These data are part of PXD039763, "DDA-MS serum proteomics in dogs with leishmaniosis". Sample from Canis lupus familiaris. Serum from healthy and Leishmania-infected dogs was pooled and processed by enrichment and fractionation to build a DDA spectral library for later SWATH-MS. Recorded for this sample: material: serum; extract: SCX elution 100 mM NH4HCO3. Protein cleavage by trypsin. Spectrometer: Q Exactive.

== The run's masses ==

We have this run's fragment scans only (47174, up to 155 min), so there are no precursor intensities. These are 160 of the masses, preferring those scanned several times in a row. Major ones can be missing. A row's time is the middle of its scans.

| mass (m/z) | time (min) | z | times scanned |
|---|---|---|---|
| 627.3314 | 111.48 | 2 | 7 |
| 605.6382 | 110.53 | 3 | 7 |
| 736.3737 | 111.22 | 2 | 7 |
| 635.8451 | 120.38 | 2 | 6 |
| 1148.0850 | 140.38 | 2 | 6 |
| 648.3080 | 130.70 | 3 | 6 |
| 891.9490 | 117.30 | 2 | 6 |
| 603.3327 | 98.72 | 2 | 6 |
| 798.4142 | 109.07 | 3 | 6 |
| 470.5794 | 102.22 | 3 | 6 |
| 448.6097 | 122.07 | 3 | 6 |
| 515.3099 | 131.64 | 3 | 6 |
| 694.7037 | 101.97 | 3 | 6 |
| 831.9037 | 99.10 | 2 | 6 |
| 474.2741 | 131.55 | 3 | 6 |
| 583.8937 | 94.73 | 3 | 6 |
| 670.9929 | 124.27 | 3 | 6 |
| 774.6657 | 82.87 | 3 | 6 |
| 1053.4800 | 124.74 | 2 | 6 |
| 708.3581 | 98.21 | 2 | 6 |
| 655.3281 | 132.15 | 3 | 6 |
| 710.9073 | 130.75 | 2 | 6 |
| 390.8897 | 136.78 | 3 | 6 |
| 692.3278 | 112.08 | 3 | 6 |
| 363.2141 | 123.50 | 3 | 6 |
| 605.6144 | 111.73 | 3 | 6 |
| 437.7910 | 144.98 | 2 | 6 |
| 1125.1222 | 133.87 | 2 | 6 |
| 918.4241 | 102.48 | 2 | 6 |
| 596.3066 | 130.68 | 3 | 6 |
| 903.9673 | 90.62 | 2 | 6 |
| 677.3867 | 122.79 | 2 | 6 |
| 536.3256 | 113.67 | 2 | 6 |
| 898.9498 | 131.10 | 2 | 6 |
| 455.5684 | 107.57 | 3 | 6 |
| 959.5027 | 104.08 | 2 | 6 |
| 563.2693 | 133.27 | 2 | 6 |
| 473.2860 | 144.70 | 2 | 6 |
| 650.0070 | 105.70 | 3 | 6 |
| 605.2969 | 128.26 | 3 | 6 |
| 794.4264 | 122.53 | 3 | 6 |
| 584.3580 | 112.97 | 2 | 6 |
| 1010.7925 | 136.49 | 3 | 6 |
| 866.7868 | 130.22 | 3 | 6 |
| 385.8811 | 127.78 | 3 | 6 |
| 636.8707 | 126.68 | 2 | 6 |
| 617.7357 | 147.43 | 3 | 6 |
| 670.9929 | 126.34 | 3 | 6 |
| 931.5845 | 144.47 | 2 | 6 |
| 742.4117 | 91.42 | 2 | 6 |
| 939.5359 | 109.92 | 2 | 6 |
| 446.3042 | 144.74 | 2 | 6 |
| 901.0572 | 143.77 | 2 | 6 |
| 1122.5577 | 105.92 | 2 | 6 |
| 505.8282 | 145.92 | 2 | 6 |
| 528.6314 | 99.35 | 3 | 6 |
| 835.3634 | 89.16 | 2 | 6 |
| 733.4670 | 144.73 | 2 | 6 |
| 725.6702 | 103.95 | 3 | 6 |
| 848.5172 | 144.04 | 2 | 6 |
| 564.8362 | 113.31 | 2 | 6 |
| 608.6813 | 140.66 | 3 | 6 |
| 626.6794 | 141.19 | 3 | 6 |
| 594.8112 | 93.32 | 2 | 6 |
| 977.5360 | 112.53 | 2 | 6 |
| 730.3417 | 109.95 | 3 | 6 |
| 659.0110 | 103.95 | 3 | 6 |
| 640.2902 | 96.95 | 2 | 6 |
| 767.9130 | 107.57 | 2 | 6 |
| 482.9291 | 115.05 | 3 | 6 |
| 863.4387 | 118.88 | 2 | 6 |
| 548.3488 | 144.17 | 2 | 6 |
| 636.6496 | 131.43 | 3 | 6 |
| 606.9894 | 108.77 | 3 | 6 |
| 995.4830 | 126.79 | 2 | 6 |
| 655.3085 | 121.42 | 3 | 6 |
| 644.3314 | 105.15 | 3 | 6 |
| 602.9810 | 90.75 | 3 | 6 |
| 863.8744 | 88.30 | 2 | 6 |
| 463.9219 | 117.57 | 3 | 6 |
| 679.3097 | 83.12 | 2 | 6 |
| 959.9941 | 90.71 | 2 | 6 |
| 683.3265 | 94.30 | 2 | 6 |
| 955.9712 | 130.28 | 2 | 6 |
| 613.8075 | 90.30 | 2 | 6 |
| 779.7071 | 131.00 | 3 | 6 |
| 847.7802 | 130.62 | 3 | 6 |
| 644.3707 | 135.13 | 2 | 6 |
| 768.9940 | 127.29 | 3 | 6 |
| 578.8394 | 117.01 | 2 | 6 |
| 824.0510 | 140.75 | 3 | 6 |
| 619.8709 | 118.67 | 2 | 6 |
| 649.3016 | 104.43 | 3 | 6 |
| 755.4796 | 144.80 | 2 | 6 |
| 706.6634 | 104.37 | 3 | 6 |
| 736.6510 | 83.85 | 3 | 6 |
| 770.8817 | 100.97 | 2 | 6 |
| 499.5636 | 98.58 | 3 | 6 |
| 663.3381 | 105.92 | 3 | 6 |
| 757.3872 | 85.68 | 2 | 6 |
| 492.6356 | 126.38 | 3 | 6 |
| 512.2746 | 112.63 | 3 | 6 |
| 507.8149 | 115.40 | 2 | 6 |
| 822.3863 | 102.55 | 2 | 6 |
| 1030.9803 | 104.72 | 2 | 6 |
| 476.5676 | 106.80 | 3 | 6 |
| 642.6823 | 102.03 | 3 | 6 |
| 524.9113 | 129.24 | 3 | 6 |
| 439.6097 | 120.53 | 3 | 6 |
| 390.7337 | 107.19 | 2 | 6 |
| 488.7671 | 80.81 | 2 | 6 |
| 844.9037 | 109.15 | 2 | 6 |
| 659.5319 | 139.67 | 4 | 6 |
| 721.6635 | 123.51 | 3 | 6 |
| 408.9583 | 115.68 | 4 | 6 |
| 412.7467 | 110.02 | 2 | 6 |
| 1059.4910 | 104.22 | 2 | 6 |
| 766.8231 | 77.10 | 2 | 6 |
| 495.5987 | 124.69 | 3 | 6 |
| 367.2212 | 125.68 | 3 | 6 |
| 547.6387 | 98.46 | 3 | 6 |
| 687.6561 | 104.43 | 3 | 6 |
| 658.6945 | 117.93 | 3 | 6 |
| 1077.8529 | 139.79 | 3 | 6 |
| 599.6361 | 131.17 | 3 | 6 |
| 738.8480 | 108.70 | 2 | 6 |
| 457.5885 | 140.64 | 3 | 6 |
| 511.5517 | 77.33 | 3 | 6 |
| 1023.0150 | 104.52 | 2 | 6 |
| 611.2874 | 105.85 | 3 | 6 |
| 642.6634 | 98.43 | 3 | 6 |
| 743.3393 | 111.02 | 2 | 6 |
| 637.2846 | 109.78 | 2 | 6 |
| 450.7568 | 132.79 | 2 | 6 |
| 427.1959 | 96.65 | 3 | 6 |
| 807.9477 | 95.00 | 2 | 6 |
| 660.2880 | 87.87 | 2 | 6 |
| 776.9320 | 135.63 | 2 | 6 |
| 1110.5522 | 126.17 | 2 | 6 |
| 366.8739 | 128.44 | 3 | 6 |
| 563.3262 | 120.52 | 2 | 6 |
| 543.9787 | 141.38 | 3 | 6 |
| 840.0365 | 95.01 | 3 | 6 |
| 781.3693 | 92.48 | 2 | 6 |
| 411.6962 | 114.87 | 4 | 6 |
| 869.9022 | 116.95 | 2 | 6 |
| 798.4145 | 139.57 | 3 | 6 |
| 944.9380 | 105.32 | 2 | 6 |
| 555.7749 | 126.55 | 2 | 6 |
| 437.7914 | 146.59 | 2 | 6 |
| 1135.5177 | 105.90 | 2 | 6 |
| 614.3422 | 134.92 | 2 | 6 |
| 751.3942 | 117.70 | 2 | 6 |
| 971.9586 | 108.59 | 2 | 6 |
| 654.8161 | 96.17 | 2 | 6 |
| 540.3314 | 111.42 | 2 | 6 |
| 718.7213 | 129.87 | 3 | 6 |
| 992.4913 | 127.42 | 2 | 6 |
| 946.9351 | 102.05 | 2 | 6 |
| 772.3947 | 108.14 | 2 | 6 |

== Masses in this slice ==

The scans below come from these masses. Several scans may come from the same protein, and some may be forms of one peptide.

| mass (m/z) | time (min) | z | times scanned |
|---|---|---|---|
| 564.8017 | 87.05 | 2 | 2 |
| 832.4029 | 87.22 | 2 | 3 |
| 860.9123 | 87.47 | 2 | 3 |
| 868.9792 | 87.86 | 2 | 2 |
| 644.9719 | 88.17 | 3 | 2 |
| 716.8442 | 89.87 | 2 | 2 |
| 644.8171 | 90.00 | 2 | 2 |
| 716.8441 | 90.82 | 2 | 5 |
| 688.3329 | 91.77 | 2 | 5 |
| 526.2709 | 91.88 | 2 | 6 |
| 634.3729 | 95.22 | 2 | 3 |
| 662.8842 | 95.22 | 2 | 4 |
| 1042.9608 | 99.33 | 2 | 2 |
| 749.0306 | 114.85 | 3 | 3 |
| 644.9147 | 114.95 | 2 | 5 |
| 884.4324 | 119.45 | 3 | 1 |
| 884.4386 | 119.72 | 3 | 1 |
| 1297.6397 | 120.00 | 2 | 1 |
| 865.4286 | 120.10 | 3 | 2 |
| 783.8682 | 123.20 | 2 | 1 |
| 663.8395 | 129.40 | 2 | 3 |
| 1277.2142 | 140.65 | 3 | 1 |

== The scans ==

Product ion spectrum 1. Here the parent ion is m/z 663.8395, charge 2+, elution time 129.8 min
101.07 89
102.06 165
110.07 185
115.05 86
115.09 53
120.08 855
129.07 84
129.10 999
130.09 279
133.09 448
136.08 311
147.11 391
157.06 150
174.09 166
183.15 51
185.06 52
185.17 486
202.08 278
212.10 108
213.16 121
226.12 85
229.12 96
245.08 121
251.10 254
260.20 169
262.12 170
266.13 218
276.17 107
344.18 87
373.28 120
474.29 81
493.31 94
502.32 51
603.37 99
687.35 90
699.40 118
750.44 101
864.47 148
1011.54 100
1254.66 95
Candidate: NSNFNFTELLK
Estimated probability: 99%
Assignments: imm(E) = 102.06 | imm(F) = 120.08 | y1-H2O = 129.10 | y1-NH3 = 130.09 | y1 = 147.11 | a2 = 174.09 | b2-NH3 = 185.06 | b2 = 202.08 | y2 = 260.20 | int TEL = 344.18 | y3 = 373.28 | y4 = 502.32 | y5 = 603.37 | y6 = 750.44 | y7 = 864.47 | y8 = 1011.54

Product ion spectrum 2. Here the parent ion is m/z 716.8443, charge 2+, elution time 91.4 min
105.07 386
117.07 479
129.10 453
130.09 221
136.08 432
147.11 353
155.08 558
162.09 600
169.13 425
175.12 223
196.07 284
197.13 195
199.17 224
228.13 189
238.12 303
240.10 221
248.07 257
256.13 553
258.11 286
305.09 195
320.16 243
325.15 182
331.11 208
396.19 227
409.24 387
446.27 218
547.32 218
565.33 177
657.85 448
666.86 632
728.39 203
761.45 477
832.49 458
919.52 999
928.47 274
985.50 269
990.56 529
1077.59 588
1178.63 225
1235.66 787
Candidate: SC(cam)TVAE(cam)YGVYVK
Estimated probability: 70%
Assignments: y1-H2O = 129.10 | y1-NH3 = 130.09 | imm(Y) = 136.08 | y1 = 147.11 | b2 = 248.07 | b3-H2O = 331.11 | y3 = 409.24 | y5 = 565.33 | y6 = 728.39 | y8 = 985.50

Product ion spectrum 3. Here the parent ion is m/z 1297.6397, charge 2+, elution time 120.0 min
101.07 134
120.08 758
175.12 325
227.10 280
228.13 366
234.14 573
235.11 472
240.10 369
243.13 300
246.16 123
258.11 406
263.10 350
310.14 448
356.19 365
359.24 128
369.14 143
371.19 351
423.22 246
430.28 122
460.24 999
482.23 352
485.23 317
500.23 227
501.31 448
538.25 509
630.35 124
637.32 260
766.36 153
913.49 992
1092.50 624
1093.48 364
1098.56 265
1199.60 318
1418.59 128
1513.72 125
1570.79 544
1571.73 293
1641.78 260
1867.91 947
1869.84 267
Candidate: VQQELEPEAGWQTGQPWEAALAR
Estimated probability: 99%
Assignments: imm(Q) = 101.07 | y1 = 175.12 | b2 = 228.13 | int EAG-H2O = 240.10 | y2 = 246.16 | int EAG = 258.11 | b3 = 356.19 | y3 = 359.24 | int QEL = 371.19 | y4 = 430.28 | b4 = 485.23 | int QELE = 500.23 | y5 = 501.31 | y6 = 630.35 | y8 = 913.49 | y10 = 1098.56 | y11 = 1199.60 | y14 = 1570.79 | y15 = 1641.78 | y17 = 1867.91

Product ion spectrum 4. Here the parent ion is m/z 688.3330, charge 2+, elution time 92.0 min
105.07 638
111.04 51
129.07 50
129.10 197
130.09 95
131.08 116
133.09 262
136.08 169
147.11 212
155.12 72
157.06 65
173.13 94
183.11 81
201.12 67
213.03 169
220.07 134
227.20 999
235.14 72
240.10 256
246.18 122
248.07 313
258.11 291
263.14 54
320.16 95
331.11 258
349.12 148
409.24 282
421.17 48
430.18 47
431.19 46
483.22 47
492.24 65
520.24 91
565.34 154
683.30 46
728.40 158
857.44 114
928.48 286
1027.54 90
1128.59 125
Candidate: SC(cam)TVAEYGVYVK
Estimated probability: 99%
Assignments: y1-H2O = 129.10 | y1-NH3 = 130.09 | imm(Y) = 136.08 | y1 = 147.11 | int TV-CO = 173.13 | int TV-H2O = 183.11 | int TV = 201.12 | a2 = 220.07 | int VY-CO = 235.14 | y2 = 246.18 | b2 = 248.07 | int VY = 263.14 | int YGV = 320.16 | b3-H2O = 331.11 | b3 = 349.12 | y3 = 409.24 | int AEYG = 421.17 | b4-H2O = 430.18 | int YGVY = 483.22 | y5 = 565.34 | y6 = 728.40 | y7 = 857.44 | y8 = 928.48 | y9 = 1027.54 | y10 = 1128.59

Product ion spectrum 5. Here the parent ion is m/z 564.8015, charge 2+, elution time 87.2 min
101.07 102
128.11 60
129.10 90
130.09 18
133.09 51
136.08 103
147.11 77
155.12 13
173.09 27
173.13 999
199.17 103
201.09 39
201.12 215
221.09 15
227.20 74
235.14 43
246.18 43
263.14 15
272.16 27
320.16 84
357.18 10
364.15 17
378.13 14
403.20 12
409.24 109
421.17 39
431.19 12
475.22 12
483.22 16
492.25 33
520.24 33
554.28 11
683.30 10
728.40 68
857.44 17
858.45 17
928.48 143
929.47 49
Relative to scan 4, this peptide measures about 247.06 Da lighter. Recurring here: that scan's y1, y2, y3, y6, y7 and y8.
Candidate: TVAEYGVYVK
Estimated probability: 99%
Assignments: y1-H2O = 129.10 | y1-NH3 = 130.09 | imm(Y) = 136.08 | y1 = 147.11 | int AE-CO = 173.09 | a2 = 173.13 | int AE = 201.09 | b2 = 201.12 | int YG = 221.09 | int VY-CO = 235.14 | y2 = 246.18 | int VY = 263.14 | b3 = 272.16 | int YGV = 320.16 | int AEY = 364.15 | y3 = 409.24 | int AEYG = 421.17 | y6 = 728.40 | y7 = 857.44 | y7 iso1 = 858.45 | y8 = 928.48

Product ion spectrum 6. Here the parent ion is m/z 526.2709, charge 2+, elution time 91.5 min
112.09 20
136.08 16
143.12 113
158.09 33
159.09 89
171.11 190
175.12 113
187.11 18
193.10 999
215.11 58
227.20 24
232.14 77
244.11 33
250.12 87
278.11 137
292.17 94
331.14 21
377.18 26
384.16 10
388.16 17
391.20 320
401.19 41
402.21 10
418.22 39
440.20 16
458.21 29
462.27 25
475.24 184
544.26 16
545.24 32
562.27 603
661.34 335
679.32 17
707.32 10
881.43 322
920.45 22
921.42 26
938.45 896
Candidate: no confident match

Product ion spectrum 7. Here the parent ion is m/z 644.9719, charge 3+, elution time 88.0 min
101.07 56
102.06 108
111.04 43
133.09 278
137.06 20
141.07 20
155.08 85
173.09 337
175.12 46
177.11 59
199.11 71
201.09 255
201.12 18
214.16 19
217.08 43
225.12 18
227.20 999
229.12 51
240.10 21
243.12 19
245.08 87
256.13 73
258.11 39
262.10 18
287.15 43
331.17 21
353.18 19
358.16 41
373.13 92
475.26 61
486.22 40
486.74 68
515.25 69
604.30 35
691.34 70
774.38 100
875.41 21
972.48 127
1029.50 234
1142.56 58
Candidate: (cam)-AELDEQLGPMTSETQAR
Estimated probability: 30%
Also possible: AE(cam)LDEQLGPMTSETQAR - 5%
These differ only in where the modification sits.
Assignments (best match): a1 = 101.07 | imm(E) = 102.06 | y1 = 175.12 | b2-H2O = 240.10 | b2 = 258.11 | b3-H2O = 353.18 | y4 = 475.26 | b4 = 486.22 | y5 = 604.30 | y6 = 691.34 | y7-H2O = 774.38

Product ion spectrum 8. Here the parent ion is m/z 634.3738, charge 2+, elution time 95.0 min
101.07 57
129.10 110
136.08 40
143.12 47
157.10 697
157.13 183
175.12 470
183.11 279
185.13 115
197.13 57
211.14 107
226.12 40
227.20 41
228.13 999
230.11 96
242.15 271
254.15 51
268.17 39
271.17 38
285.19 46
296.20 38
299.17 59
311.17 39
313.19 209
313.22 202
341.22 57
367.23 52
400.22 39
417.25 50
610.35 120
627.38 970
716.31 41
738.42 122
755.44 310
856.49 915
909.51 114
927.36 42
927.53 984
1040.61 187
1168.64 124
Candidate: VGALATQPLLER
Estimated probability: 99%
Assignments: imm(Q) = 101.07 | a2 = 129.10 | b2 = 157.10 | int AL-CO = 157.13 | y1 = 175.12 | int AL = 185.13 | int PL = 211.14 | int QP = 226.12 | b3 = 228.13 | int TQ = 230.11 | int GAL = 242.15 | int GALA = 313.19 | a4 = 313.22 | b4 = 341.22 | y3-NH3 = 400.22 | y3 = 417.25 | y5-NH3 = 610.35 | y5 = 627.38 | b8 = 738.42 | y6 = 755.44 | y7 = 856.49 | y8 = 927.53 | y9 = 1040.61

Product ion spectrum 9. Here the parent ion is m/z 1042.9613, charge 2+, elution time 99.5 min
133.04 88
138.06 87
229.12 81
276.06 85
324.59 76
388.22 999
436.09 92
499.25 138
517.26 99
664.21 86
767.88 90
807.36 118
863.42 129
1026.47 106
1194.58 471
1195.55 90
Candidate: VEDC(cam)C(cam)LNPAYAFQEPGSK
Estimated probability: 90%
Assignments: imm(C(cam)) = 133.04 | b2 = 229.12 | int DC(cam) = 276.06 | y4 = 388.22 | int DC(cam)C(cam) = 436.09 | y5-H2O = 499.25 | y5 = 517.26 | b5 = 664.21 | y8 = 863.42 | y9 = 1026.47 | y11 = 1194.58

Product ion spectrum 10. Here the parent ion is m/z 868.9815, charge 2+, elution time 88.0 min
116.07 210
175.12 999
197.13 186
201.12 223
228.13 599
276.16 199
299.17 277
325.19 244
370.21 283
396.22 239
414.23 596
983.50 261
Candidate: VQAAVATIPTSKPVEEP
Estimated probability: 75%
Assignments: y1 = 116.07 | b2 = 228.13 | b3 = 299.17 | b4 = 370.21 | int PTSK = 414.23 | y9 = 983.50

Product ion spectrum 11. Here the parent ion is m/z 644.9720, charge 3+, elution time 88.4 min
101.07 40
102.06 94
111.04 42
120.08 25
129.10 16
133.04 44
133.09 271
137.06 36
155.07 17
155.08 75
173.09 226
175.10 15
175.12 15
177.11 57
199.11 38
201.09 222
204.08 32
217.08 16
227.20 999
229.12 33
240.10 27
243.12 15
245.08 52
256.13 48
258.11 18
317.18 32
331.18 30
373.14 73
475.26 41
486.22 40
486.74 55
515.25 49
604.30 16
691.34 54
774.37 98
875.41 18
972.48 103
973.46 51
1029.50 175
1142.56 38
Candidate: (cam)-AELDEQLGPMTSETQAR
Estimated probability: 30%
Assignments: a1 = 101.07 | imm(E) = 102.06 | y1 = 175.12 | b2-H2O = 240.10 | b2 = 258.11 | y4 = 475.26 | b4 = 486.22 | y5 = 604.30 | y6 = 691.34 | y7-H2O = 774.37

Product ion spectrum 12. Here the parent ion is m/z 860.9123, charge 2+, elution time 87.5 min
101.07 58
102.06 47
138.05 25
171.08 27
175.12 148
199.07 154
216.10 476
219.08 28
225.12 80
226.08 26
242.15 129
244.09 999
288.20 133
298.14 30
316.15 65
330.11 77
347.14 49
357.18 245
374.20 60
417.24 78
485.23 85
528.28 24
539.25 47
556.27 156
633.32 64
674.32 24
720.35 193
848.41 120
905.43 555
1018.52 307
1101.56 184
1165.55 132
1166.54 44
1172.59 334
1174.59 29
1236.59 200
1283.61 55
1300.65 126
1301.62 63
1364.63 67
Candidate: (cam)-GELQAM(ox)LGQSSEELR
Estimated probability: 45%
Also possible: GE(cam)LQAM(ox)LGQSSEELR - 25%
These differ only in where the modification sits.
Assignments (best match): imm(Q) = 101.07 | imm(E) = 102.06 | y1 = 175.12 | a2 = 216.10 | int AM(ox) = 219.08 | b2-H2O = 226.08 | int LQ = 242.15 | b2 = 244.09 | y2 = 288.20 | int QAM(ox) = 347.14 | b3 = 357.18 | y3 = 417.24 | b4 = 485.23 | y4-H2O = 528.28 | b5-NH3 = 539.25 | b5 = 556.27 | y5 = 633.32 | y12-NH3++ = 674.32 | y6 = 720.35 | y7 = 848.41 | y8 = 905.43 | y9 = 1018.52 | y10-CH4SO = 1101.56 | y10 = 1165.55 | y11-CH4SO = 1172.59 | y11 = 1236.59 | y12-CH4SO = 1300.65

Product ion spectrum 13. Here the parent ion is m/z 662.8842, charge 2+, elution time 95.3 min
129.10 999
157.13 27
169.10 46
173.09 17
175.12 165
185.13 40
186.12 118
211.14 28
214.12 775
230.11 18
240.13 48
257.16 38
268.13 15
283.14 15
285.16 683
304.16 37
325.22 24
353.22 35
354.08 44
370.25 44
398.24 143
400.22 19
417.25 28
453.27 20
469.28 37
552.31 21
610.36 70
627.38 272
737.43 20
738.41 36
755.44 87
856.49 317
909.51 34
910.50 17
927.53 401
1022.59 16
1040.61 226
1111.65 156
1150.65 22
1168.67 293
Relative to scan 8, the neutral mass is about 57.02 Da heavier. Recurring here: that scan's y1, y3, y5, y6, y7, y8 and y9. Moved by the same mass: scan 8's b2 to 214.12, b3 to 285.16, b4 to 398.24.
Candidate: (cam)-VGALATQPLLER
Estimated probability: 85%
Assignments: a1 = 129.10 | int AL-CO = 157.13 | int AT = 173.09 | y1 = 175.12 | int AL = 185.13 | a2 = 186.12 | int PL = 211.14 | b2 = 214.12 | int TQ = 230.11 | a3 = 257.16 | b3 = 285.16 | y2 = 304.16 | a4 = 370.25 | b4 = 398.24 | y3-NH3 = 400.22 | y3 = 417.25 | int PLLE = 453.27 | b5 = 469.28 | b6-H2O = 552.31 | y5-NH3 = 610.36 | y5 = 627.38 | y6-H2O = 737.43 | y6-NH3 = 738.41 | y6 = 755.44 | y7 = 856.49 | y8-H2O = 909.51 | y8-NH3 = 910.50 | y8 = 927.53 | y9-H2O = 1022.59 | y9 = 1040.61 | y10 = 1111.65 | b11 = 1150.65 | y11 = 1168.67

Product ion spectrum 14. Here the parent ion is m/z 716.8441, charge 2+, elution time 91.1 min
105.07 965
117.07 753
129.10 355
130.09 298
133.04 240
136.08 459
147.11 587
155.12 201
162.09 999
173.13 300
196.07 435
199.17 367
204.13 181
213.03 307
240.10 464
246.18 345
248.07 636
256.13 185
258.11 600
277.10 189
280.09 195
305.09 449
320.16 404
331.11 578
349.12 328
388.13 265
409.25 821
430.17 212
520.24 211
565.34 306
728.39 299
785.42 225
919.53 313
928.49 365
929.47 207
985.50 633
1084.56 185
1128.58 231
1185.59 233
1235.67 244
Compared with scan 4, the neutral mass is about 57.02 Da heavier. Shared peaks include scan 4's b2, b3, y1, y2, y3 and y5. Shifted by that mass: scan 4's y8 to 985.50.
Candidate: SC(cam)TVAE(cam)YGVYVK
Estimated probability: 60%
Assignments: y1-H2O = 129.10 | y1-NH3 = 130.09 | imm(C(cam)) = 133.04 | imm(Y) = 136.08 | y1 = 147.11 | y2 = 246.18 | b2 = 248.07 | int YGV = 320.16 | b3-H2O = 331.11 | b3 = 349.12 | y3 = 409.25 | b4-H2O = 430.17 | int VAE(cam)Y = 520.24 | y5 = 565.34 | y8 = 985.50

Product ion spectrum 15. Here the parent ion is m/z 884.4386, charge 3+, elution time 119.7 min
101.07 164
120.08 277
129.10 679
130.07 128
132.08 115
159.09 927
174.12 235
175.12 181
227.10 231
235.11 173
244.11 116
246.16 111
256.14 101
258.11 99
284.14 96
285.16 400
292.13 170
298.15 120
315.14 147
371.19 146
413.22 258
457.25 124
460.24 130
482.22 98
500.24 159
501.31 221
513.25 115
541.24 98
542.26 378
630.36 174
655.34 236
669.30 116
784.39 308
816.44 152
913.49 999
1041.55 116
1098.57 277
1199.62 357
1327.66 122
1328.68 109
Relative to scan 3, this peptide measures about 57.03 Da heavier. Recurring here: scan 3's y1, y2, y5, y6, y8, y10 and y11. Moved by the same mass: scan 3's b2 to 285.16, b3 to 413.22, b4 to 542.26.
Candidate: (cam)-VQQELEPEAGWQTGQPWEAALAR
Estimated probability: 75%
Assignments: imm(Q) = 101.07 | a1 = 129.10 | imm(W) = 159.09 | y1 = 175.12 | int EP = 227.10 | int GW = 244.11 | y2 = 246.16 | int PW-CO = 256.14 | int QE = 258.11 | int PW = 284.14 | b2 = 285.16 | int WQ = 315.14 | int QEL = 371.19 | b3 = 413.22 | y8++ = 457.25 | int QELE = 500.24 | y5 = 501.31 | int QPWE = 541.24 | b4 = 542.26 | y6 = 630.36 | b5 = 655.34 | int PEAGWQ = 669.30 | b6 = 784.39 | y7 = 816.44 | y8 = 913.49 | y9 = 1041.55 | y10 = 1098.57 | y11 = 1199.62 | y12 = 1327.66

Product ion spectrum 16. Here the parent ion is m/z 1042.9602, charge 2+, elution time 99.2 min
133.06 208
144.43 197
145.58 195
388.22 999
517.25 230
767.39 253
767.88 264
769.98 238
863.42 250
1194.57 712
Same precursor as scan 9 and at about the same time. The peaks in common include scan 9's y4, y5, y8 and y11.
Candidate: VEDC(cam)C(cam)LNPAYAFQEPGSK
Estimated probability: 60%
Assignments: y4 = 388.22 | y5 = 517.25 | y8 = 863.42 | y11 = 1194.57

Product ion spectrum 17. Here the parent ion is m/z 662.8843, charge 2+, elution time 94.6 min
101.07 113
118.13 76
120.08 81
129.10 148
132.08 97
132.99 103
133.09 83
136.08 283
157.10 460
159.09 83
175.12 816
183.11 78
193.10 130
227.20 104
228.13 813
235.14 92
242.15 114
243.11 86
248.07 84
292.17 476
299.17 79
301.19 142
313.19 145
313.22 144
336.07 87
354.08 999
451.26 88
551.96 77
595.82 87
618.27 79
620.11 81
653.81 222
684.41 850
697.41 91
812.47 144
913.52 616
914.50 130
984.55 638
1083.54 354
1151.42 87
Against scan 8, this peptide measures about 57.02 Da heavier. The peaks in common include that scan's b2, b3 and y1. Shifted by that mass: that scan's y5 to 684.41, y6 to 812.47, y7 to 913.52, y8 to 984.55.
Candidate: VGALATQPLLE(cam)R
Estimated probability: 70%
Assignments: imm(Q) = 101.07 | a2 = 129.10 | b2 = 157.10 | y1 = 175.12 | b3 = 228.13 | int GAL = 242.15 | int GALA = 313.19 | y5 = 684.41 | y6 = 812.47 | y7 = 913.52 | y8 = 984.55

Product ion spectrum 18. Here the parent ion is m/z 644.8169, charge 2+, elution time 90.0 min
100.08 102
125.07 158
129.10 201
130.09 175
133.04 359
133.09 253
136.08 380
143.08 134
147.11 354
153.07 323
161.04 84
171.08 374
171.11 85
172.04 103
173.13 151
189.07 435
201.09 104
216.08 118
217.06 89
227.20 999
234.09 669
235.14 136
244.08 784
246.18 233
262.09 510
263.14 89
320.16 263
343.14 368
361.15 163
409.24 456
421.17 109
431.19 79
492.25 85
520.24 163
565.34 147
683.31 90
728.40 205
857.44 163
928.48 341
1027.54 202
Relative to scan 4, this peptide measures about 87.03 Da lighter. The peaks in common include scan 4's y1, y2, y3, y5, y6, y7, y8 and y9. Moved by the same mass: scan 4's b3 to 262.09 (b2 here).
Candidate: C(cam)TVAEYGVYVK
Estimated probability: 99%
Assignments: y1-H2O = 129.10 | y1-NH3 = 130.09 | a1 = 133.04 | imm(Y) = 136.08 | y1 = 147.11 | int VA = 171.11 | int AE = 201.09 | a2 = 234.09 | int VY-CO = 235.14 | b2-H2O = 244.08 | y2 = 246.18 | b2 = 262.09 | int VY = 263.14 | int YGV = 320.16 | b3-H2O = 343.14 | b3 = 361.15 | y3 = 409.24 | y5 = 565.34 | y6 = 728.40 | y7 = 857.44 | y8 = 928.48 | y9 = 1027.54

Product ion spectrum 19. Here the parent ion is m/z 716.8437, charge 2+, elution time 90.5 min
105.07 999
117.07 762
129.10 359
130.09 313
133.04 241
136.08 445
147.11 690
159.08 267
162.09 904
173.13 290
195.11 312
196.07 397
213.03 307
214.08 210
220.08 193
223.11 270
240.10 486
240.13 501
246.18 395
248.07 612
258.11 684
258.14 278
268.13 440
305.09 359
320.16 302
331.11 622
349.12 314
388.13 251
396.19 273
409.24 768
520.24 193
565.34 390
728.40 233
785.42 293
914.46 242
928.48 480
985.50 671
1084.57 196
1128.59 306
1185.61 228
Against scan 4, this peptide measures about 57.02 Da heavier. Shared peaks include that scan's b2, b3, y1, y2, y3, y5 and y6. Moved by the same mass: scan 4's y7 to 914.46, y8 to 985.50, y9 to 1084.57, y10 to 1185.61.
Candidate: SC(cam)TVAE(cam)YGVYVK
Estimated probability: 75%
Assignments: y1-H2O = 129.10 | y1-NH3 = 130.09 | imm(C(cam)) = 133.04 | imm(Y) = 136.08 | y1 = 147.11 | a2 = 220.08 | y2 = 246.18 | b2 = 248.07 | int YGV = 320.16 | b3-H2O = 331.11 | b3 = 349.12 | y3 = 409.24 | int VAE(cam)Y = 520.24 | y5 = 565.34 | y6 = 728.40 | y7 = 914.46 | y8 = 985.50 | y9 = 1084.57 | y10 = 1185.61

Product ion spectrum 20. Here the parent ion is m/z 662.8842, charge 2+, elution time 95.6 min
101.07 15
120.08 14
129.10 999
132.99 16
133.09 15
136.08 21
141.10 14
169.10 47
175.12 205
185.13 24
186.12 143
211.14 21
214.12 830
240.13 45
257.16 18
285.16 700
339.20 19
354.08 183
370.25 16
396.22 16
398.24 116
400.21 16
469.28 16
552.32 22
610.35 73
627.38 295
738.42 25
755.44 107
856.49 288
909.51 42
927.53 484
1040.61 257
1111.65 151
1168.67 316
The same precursor as scan 13 and at about the same time. Recurring here: scan 13's y1, y5, y6, y7, y8, y9, y10 and y11.
Candidate: (cam)-VGALATQPLLER
Estimated probability: 85%
Assignments: imm(Q) = 101.07 | a1 = 129.10 | y1 = 175.12 | int AL = 185.13 | a2 = 186.12 | int PL = 211.14 | b2 = 214.12 | a3 = 257.16 | b3 = 285.16 | int QPL = 339.20 | a4 = 370.25 | b4 = 398.24 | b5 = 469.28 | y5-NH3 = 610.35 | y5 = 627.38 | y6-NH3 = 738.42 | y6 = 755.44 | y7 = 856.49 | y8-H2O = 909.51 | y8 = 927.53 | y9 = 1040.61 | y10 = 1111.65 | y11 = 1168.67

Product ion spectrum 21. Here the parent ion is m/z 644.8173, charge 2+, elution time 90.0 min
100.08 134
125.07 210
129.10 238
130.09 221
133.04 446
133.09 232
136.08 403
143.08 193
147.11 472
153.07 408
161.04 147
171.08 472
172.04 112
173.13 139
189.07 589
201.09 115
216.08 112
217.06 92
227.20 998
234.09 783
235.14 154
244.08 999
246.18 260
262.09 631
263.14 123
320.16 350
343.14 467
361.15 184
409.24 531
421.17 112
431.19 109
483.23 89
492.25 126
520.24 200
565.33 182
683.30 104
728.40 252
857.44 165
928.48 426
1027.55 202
The same precursor as scan 18 and at about the same time. Recurring here: scan 18's y1, y2, y3, y5, y6, y7, y8 and y9.
Candidate: C(cam)TVAEYGVYVK
Estimated probability: 99%
Assignments: y1-H2O = 129.10 | y1-NH3 = 130.09 | a1 = 133.04 | imm(Y) = 136.08 | y1 = 147.11 | int AE = 201.09 | a2 = 234.09 | int VY-CO = 235.14 | b2-H2O = 244.08 | y2 = 246.18 | b2 = 262.09 | int VY = 263.14 | int YGV = 320.16 | b3-H2O = 343.14 | b3 = 361.15 | y3 = 409.24 | int YGVY = 483.23 | y5 = 565.33 | y6 = 728.40 | y7 = 857.44 | y8 = 928.48 | y9 = 1027.55

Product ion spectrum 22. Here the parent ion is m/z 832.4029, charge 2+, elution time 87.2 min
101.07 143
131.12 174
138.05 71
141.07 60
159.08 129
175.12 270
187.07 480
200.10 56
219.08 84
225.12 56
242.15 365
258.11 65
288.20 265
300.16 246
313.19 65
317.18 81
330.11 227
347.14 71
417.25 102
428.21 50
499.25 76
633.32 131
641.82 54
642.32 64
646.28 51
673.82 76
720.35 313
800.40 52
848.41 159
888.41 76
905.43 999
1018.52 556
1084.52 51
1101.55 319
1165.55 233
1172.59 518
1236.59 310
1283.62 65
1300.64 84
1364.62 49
Candidate: GELQAM(ox)LGQSSEELR
Estimated probability: 99%
Assignments: imm(Q) = 101.07 | a2 = 159.08 | y1 = 175.12 | b2 = 187.07 | int QA = 200.10 | int AM(ox) = 219.08 | int LQ = 242.15 | y2 = 288.20 | b3 = 300.16 | int LQA = 313.19 | int QAM(ox) = 347.14 | y3 = 417.25 | b4 = 428.21 | b5 = 499.25 | y5 = 633.32 | b6 = 646.28 | y12-H2O++ = 673.82 | y6 = 720.35 | precursor-CH4SO++ = 800.40 | y7 = 848.41 | y8-NH3 = 888.41 | y8 = 905.43 | y9 = 1018.52 | y10-CH4SO = 1101.55 | y10 = 1165.55 | y11-CH4SO = 1172.59 | y11 = 1236.59 | y12-CH4SO = 1300.64

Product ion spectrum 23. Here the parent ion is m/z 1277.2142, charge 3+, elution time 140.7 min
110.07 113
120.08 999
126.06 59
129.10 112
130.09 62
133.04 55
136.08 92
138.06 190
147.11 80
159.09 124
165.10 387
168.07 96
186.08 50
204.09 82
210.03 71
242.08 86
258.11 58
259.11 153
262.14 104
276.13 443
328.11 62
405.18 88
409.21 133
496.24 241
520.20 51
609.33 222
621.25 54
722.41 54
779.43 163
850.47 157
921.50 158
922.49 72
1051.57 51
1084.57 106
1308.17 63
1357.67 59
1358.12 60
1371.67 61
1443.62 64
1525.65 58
Candidate: FQEDTC(cam)YGDAGSAFAVHDQDEDTWYAAGILSFDK
Estimated probability: 90%
Assignments: imm(H) = 110.07 | imm(F) = 120.08 | y1-H2O = 129.10 | y1-NH3 = 130.09 | imm(C(cam)) = 133.04 | imm(Y) = 136.08 | y1 = 147.11 | imm(W) = 159.09 | int QE = 258.11 | b2-NH3 = 259.11 | y2 = 262.14 | b2 = 276.13 | b3 = 405.18 | y3 = 409.21 | y4 = 496.24 | b4 = 520.20 | y5 = 609.33 | b5 = 621.25 | y6 = 722.41 | y7 = 779.43 | y8 = 850.47 | y9 = 921.50 | y10 = 1084.57

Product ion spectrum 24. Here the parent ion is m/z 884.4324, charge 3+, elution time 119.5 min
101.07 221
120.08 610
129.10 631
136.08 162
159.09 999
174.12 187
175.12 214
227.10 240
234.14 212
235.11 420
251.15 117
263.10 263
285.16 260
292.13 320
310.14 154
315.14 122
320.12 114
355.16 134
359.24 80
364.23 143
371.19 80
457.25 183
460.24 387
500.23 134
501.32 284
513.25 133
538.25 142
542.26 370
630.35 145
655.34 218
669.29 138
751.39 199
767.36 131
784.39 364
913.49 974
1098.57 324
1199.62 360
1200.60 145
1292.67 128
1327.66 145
Relative to scan 3, this peptide measures about 57.01 Da heavier. Shared peaks include scan 3's y1, y3, y5, y6, y8, y10 and y11. Moved by the same mass: that scan's b4 to 542.26.
Candidate: (cam)-VQQELEPEAGWQTGQPWEAALAR
Estimated probability: 70%
Assignments: imm(Q) = 101.07 | a1 = 129.10 | imm(W) = 159.09 | y1 = 175.12 | int EP = 227.10 | b2 = 285.16 | int WQ = 315.14 | int PEAG = 355.16 | y3 = 359.24 | int QEL = 371.19 | y8++ = 457.25 | int QELE = 500.23 | y5 = 501.32 | b4 = 542.26 | y6 = 630.35 | b5 = 655.34 | b6-NH3 = 767.36 | b6 = 784.39 | y8 = 913.49 | y10 = 1098.57 | y11 = 1199.62

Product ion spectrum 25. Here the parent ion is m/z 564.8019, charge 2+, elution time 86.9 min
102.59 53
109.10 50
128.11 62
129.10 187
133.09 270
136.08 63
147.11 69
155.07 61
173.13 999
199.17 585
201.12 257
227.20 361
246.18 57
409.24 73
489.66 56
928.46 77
Same precursor as scan 5 and at about the same time. The peaks in common include that scan's b2, y1, y2 and y3.
Candidate: TVAEYGVYVK
Estimated probability: 80%
Assignments: y1-H2O = 129.10 | imm(Y) = 136.08 | y1 = 147.11 | a2 = 173.13 | b2 = 201.12 | y2 = 246.18 | y3 = 409.24

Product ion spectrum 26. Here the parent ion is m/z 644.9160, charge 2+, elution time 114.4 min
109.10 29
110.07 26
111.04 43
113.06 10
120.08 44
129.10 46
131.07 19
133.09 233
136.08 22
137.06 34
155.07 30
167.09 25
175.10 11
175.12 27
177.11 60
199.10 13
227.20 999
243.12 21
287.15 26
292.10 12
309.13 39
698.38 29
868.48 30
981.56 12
Candidate: unassigned

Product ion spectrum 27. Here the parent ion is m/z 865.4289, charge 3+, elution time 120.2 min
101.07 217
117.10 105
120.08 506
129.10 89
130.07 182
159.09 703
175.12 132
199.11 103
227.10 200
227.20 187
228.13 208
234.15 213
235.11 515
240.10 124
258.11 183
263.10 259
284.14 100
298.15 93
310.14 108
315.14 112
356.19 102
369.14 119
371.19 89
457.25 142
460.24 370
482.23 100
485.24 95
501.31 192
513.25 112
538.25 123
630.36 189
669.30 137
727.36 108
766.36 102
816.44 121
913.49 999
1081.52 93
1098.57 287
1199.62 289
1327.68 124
Same neutral mass as scan 3, in a different charge state and at about the same time. Recurring here: scan 3's b3, b4, y1, y5, y6, y8, y10 and y11.
Candidate: VQQELEPEAGWQTGQPWEAALAR
Estimated probability: 99%
Assignments: imm(Q) = 101.07 | imm(W) = 159.09 | y1 = 175.12 | int EP-CO = 199.11 | int EP = 227.10 | b2 = 228.13 | int QE-H2O = 240.10 | int QE = 258.11 | int PW = 284.14 | int WQ = 315.14 | b3 = 356.19 | int QEL = 371.19 | y8++ = 457.25 | b4 = 485.24 | y5 = 501.31 | y6 = 630.36 | int PEAGWQ = 669.30 | b6 = 727.36 | y7 = 816.44 | y8 = 913.49 | b10 = 1081.52 | y10 = 1098.57 | y11 = 1199.62 | y12 = 1327.68

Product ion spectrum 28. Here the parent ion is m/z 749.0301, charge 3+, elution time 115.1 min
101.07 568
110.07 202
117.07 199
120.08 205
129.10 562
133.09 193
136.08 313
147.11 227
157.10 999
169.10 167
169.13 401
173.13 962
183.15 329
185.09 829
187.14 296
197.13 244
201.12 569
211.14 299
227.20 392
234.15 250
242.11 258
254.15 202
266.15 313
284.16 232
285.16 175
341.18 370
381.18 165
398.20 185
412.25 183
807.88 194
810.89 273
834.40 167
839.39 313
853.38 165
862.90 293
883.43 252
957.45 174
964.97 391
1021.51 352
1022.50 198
Candidate: SPVGVQPILNEH(cam)TFC(cam)AGM(ox)SK
Estimated probability: 25%
Also possible: SPVGVQPILNE(cam)HTFC(cam)AGM(ox)SK - 5%
These differ only in where the modification sits.
Assignments (best match): imm(Q) = 101.07 | imm(H) = 110.07 | imm(F) = 120.08 | y1-H2O = 129.10 | y1 = 147.11 | a2 = 157.10 | b2 = 185.09 | y2 = 234.15 | int PVG = 254.15 | b3-H2O = 266.15 | b3 = 284.16 | int GVQ = 285.16 | b4 = 341.18 | y3 = 381.18 | y14++ = 839.39

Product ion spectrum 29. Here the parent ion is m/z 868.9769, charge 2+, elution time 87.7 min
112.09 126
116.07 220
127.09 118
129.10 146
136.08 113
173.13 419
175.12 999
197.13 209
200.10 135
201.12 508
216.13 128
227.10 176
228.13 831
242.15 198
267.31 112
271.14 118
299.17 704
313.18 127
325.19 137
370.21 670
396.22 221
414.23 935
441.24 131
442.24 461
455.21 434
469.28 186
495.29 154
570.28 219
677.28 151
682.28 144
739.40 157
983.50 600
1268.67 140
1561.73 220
Candidate: VQAAVATIPTSKPVEEP
Estimated probability: 90%
Assignments: y1 = 116.07 | int PV = 197.13 | int QA = 200.10 | int SK = 216.13 | y2-H2O = 227.10 | b2 = 228.13 | int AAV = 242.15 | int QAA = 271.14 | b3 = 299.17 | b4 = 370.21 | int PTSK = 414.23 | y4-H2O = 455.21 | b5 = 469.28 | y5 = 570.28 | y9 = 983.50 | y12 = 1268.67

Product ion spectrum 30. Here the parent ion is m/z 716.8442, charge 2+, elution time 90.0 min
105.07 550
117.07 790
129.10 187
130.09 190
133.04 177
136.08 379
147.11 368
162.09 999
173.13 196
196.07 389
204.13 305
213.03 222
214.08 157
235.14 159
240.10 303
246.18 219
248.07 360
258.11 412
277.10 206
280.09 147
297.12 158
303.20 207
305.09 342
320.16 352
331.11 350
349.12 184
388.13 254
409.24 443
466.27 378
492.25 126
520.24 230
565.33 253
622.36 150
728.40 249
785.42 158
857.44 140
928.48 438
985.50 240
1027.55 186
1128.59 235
Relative to scan 4, this peptide measures about 57.02 Da heavier. The peaks in common include scan 4's y2, y3, y5, y6, y7, y8, y9 and y10. Shifted by that mass: that scan's b2 to 305.09.
Candidate: (cam)-SC(cam)TVAEYGVYVK
Estimated probability: 65%
Assignments: a1 = 117.07 | y1-H2O = 129.10 | y1-NH3 = 130.09 | imm(C(cam)) = 133.04 | imm(Y) = 136.08 | y1 = 147.11 | y2 = 246.18 | a2 = 277.10 | b2 = 305.09 | int YGV = 320.16 | b3-H2O = 388.13 | y3 = 409.24 | y5 = 565.33 | y6 = 728.40 | y7 = 857.44 | y8 = 928.48 | y9 = 1027.55 | y10 = 1128.59

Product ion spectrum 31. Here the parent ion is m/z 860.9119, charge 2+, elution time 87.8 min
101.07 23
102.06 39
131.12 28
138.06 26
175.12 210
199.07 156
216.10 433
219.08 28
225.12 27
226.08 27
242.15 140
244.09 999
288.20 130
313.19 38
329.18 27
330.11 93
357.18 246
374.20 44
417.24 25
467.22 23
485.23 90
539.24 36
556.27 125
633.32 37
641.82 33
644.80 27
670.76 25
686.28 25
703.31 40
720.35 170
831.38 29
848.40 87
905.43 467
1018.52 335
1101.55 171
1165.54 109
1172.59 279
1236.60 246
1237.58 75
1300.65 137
Candidate: (cam)-GELQAM(ox)LGQSSEELR
Estimated probability: 35%
Also possible: GE(cam)LQAM(ox)LGQSSEELR - 35%
These differ only in where the modification sits.
Assignments (best match): imm(Q) = 101.07 | imm(E) = 102.06 | y1 = 175.12 | a2 = 216.10 | int AM(ox) = 219.08 | b2-H2O = 226.08 | int LQ = 242.15 | b2 = 244.09 | y2 = 288.20 | int LQA = 313.19 | a3 = 329.18 | b3 = 357.18 | y3 = 417.24 | b4-H2O = 467.22 | b4 = 485.23 | b5-NH3 = 539.24 | b5 = 556.27 | y5 = 633.32 | b6-NH3 = 686.28 | b6 = 703.31 | y6 = 720.35 | y7-NH3 = 831.38 | y7 = 848.40 | y8 = 905.43 | y9 = 1018.52 | y10-CH4SO = 1101.55 | y10 = 1165.54 | y11-CH4SO = 1172.59 | y11 = 1236.60 | y12-CH4SO = 1300.65

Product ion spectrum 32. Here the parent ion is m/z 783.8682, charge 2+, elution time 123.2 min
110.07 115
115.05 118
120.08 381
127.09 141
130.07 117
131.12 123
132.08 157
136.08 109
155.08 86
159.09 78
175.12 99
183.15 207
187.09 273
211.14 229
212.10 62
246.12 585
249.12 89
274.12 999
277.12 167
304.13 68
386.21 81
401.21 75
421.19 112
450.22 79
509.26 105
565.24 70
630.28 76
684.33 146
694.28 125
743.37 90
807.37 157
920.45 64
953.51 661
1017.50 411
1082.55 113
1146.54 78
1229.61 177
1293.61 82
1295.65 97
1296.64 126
Candidate: SWFEPLLEDM(ox)QR
Estimated probability: 99%
Assignments: imm(F) = 120.08 | imm(W) = 159.09 | y1 = 175.12 | int PL-CO = 183.15 | int PL = 211.14 | a2 = 246.12 | int FE-CO = 249.12 | b2 = 274.12 | int FE = 277.12 | y3-CH4SO = 386.21 | b3 = 421.19 | y3 = 450.22 | y8++ = 509.26 | y4 = 565.24 | y5-CH4SO = 630.28 | y5 = 694.28 | y6-CH4SO = 743.37 | y6 = 807.37 | y7 = 920.45 | y8-CH4SO = 953.51 | y8 = 1017.50 | y9-CH4SO = 1082.55 | y9 = 1146.54 | y10-CH4SO = 1229.61 | y10 = 1293.61

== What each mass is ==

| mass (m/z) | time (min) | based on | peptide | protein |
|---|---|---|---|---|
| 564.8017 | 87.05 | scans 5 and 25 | TVAEYGVYVK | HP |
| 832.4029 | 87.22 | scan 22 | GELQAM(ox)LGQSSEELR | APOE |
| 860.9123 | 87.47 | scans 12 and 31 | (cam)-GELQAM(ox)LGQSSEELR (only a guess) | APOE, if the peptide is right |
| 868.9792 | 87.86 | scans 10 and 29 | VQAAVATIPTSKPVEEP | APOE |
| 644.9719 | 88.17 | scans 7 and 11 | (cam)-AELDEQLGPMTSETQAR (only a guess) | APOE, if the peptide is right |
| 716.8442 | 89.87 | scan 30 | (cam)-SC(cam)TVAEYGVYVK (uncertain) | HP, if the peptide is right |
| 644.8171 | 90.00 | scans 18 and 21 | C(cam)TVAEYGVYVK | HP |
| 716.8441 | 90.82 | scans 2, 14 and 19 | SC(cam)TVAE(cam)YGVYVK (uncertain) | HP, if the peptide is right |
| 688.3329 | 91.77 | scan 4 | SC(cam)TVAEYGVYVK | HP |
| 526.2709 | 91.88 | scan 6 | unknown | - |
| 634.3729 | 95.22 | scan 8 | VGALATQPLLER | APOE |
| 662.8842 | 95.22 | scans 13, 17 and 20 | (cam)-VGALATQPLLER | APOE |
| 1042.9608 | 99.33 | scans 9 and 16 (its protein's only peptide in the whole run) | VEDC(cam)C(cam)LNPAYAFQEPGSK | Complement factor properdin (A0A8C0T237) (rests on one peptide) |
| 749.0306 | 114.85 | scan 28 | SPVGVQPILNEH(cam)TFC(cam)AGM(ox)SK (only a guess) | HP, if the peptide is right |
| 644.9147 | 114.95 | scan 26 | unknown | - |
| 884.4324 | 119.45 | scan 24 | (cam)-VQQELEPEAGWQTGQPWEAALAR (uncertain) | APOE, if the peptide is right |
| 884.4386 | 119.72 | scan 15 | (cam)-VQQELEPEAGWQTGQPWEAALAR (uncertain) | APOE, if the peptide is right |
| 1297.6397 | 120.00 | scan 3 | VQQELEPEAGWQTGQPWEAALAR | APOE |
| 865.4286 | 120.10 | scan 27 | VQQELEPEAGWQTGQPWEAALAR | APOE |
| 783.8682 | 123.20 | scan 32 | SWFEPLLEDM(ox)QR | APOE |
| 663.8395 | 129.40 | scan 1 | NSNFNFTELLK | HP |
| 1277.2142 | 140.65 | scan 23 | FQEDTC(cam)YGDAGSAFAVHDQDEDTWYAAGILSFDK | HP |

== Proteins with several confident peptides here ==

- Scans 1, 4, 5, 18, 21 and 23: 5 peptides of Haptoglobin (HP, P19006). These scans cover residues 210-220 and 269-314 of its 329 residues. Scans 2, 14, 19, 25, 28 and 30 may belong here too.
- Scans 3, 8, 13, 20, 22, 27, 29 and 32: 5 peptides of Apolipoprotein E (APOE, P18649). These scans cover residues 34-56, 144-158, 219-230, 287-298 and 307-323 of its 323 residues. Scans 7, 10, 11, 12, 15, 17, 24 and 31 may belong here too.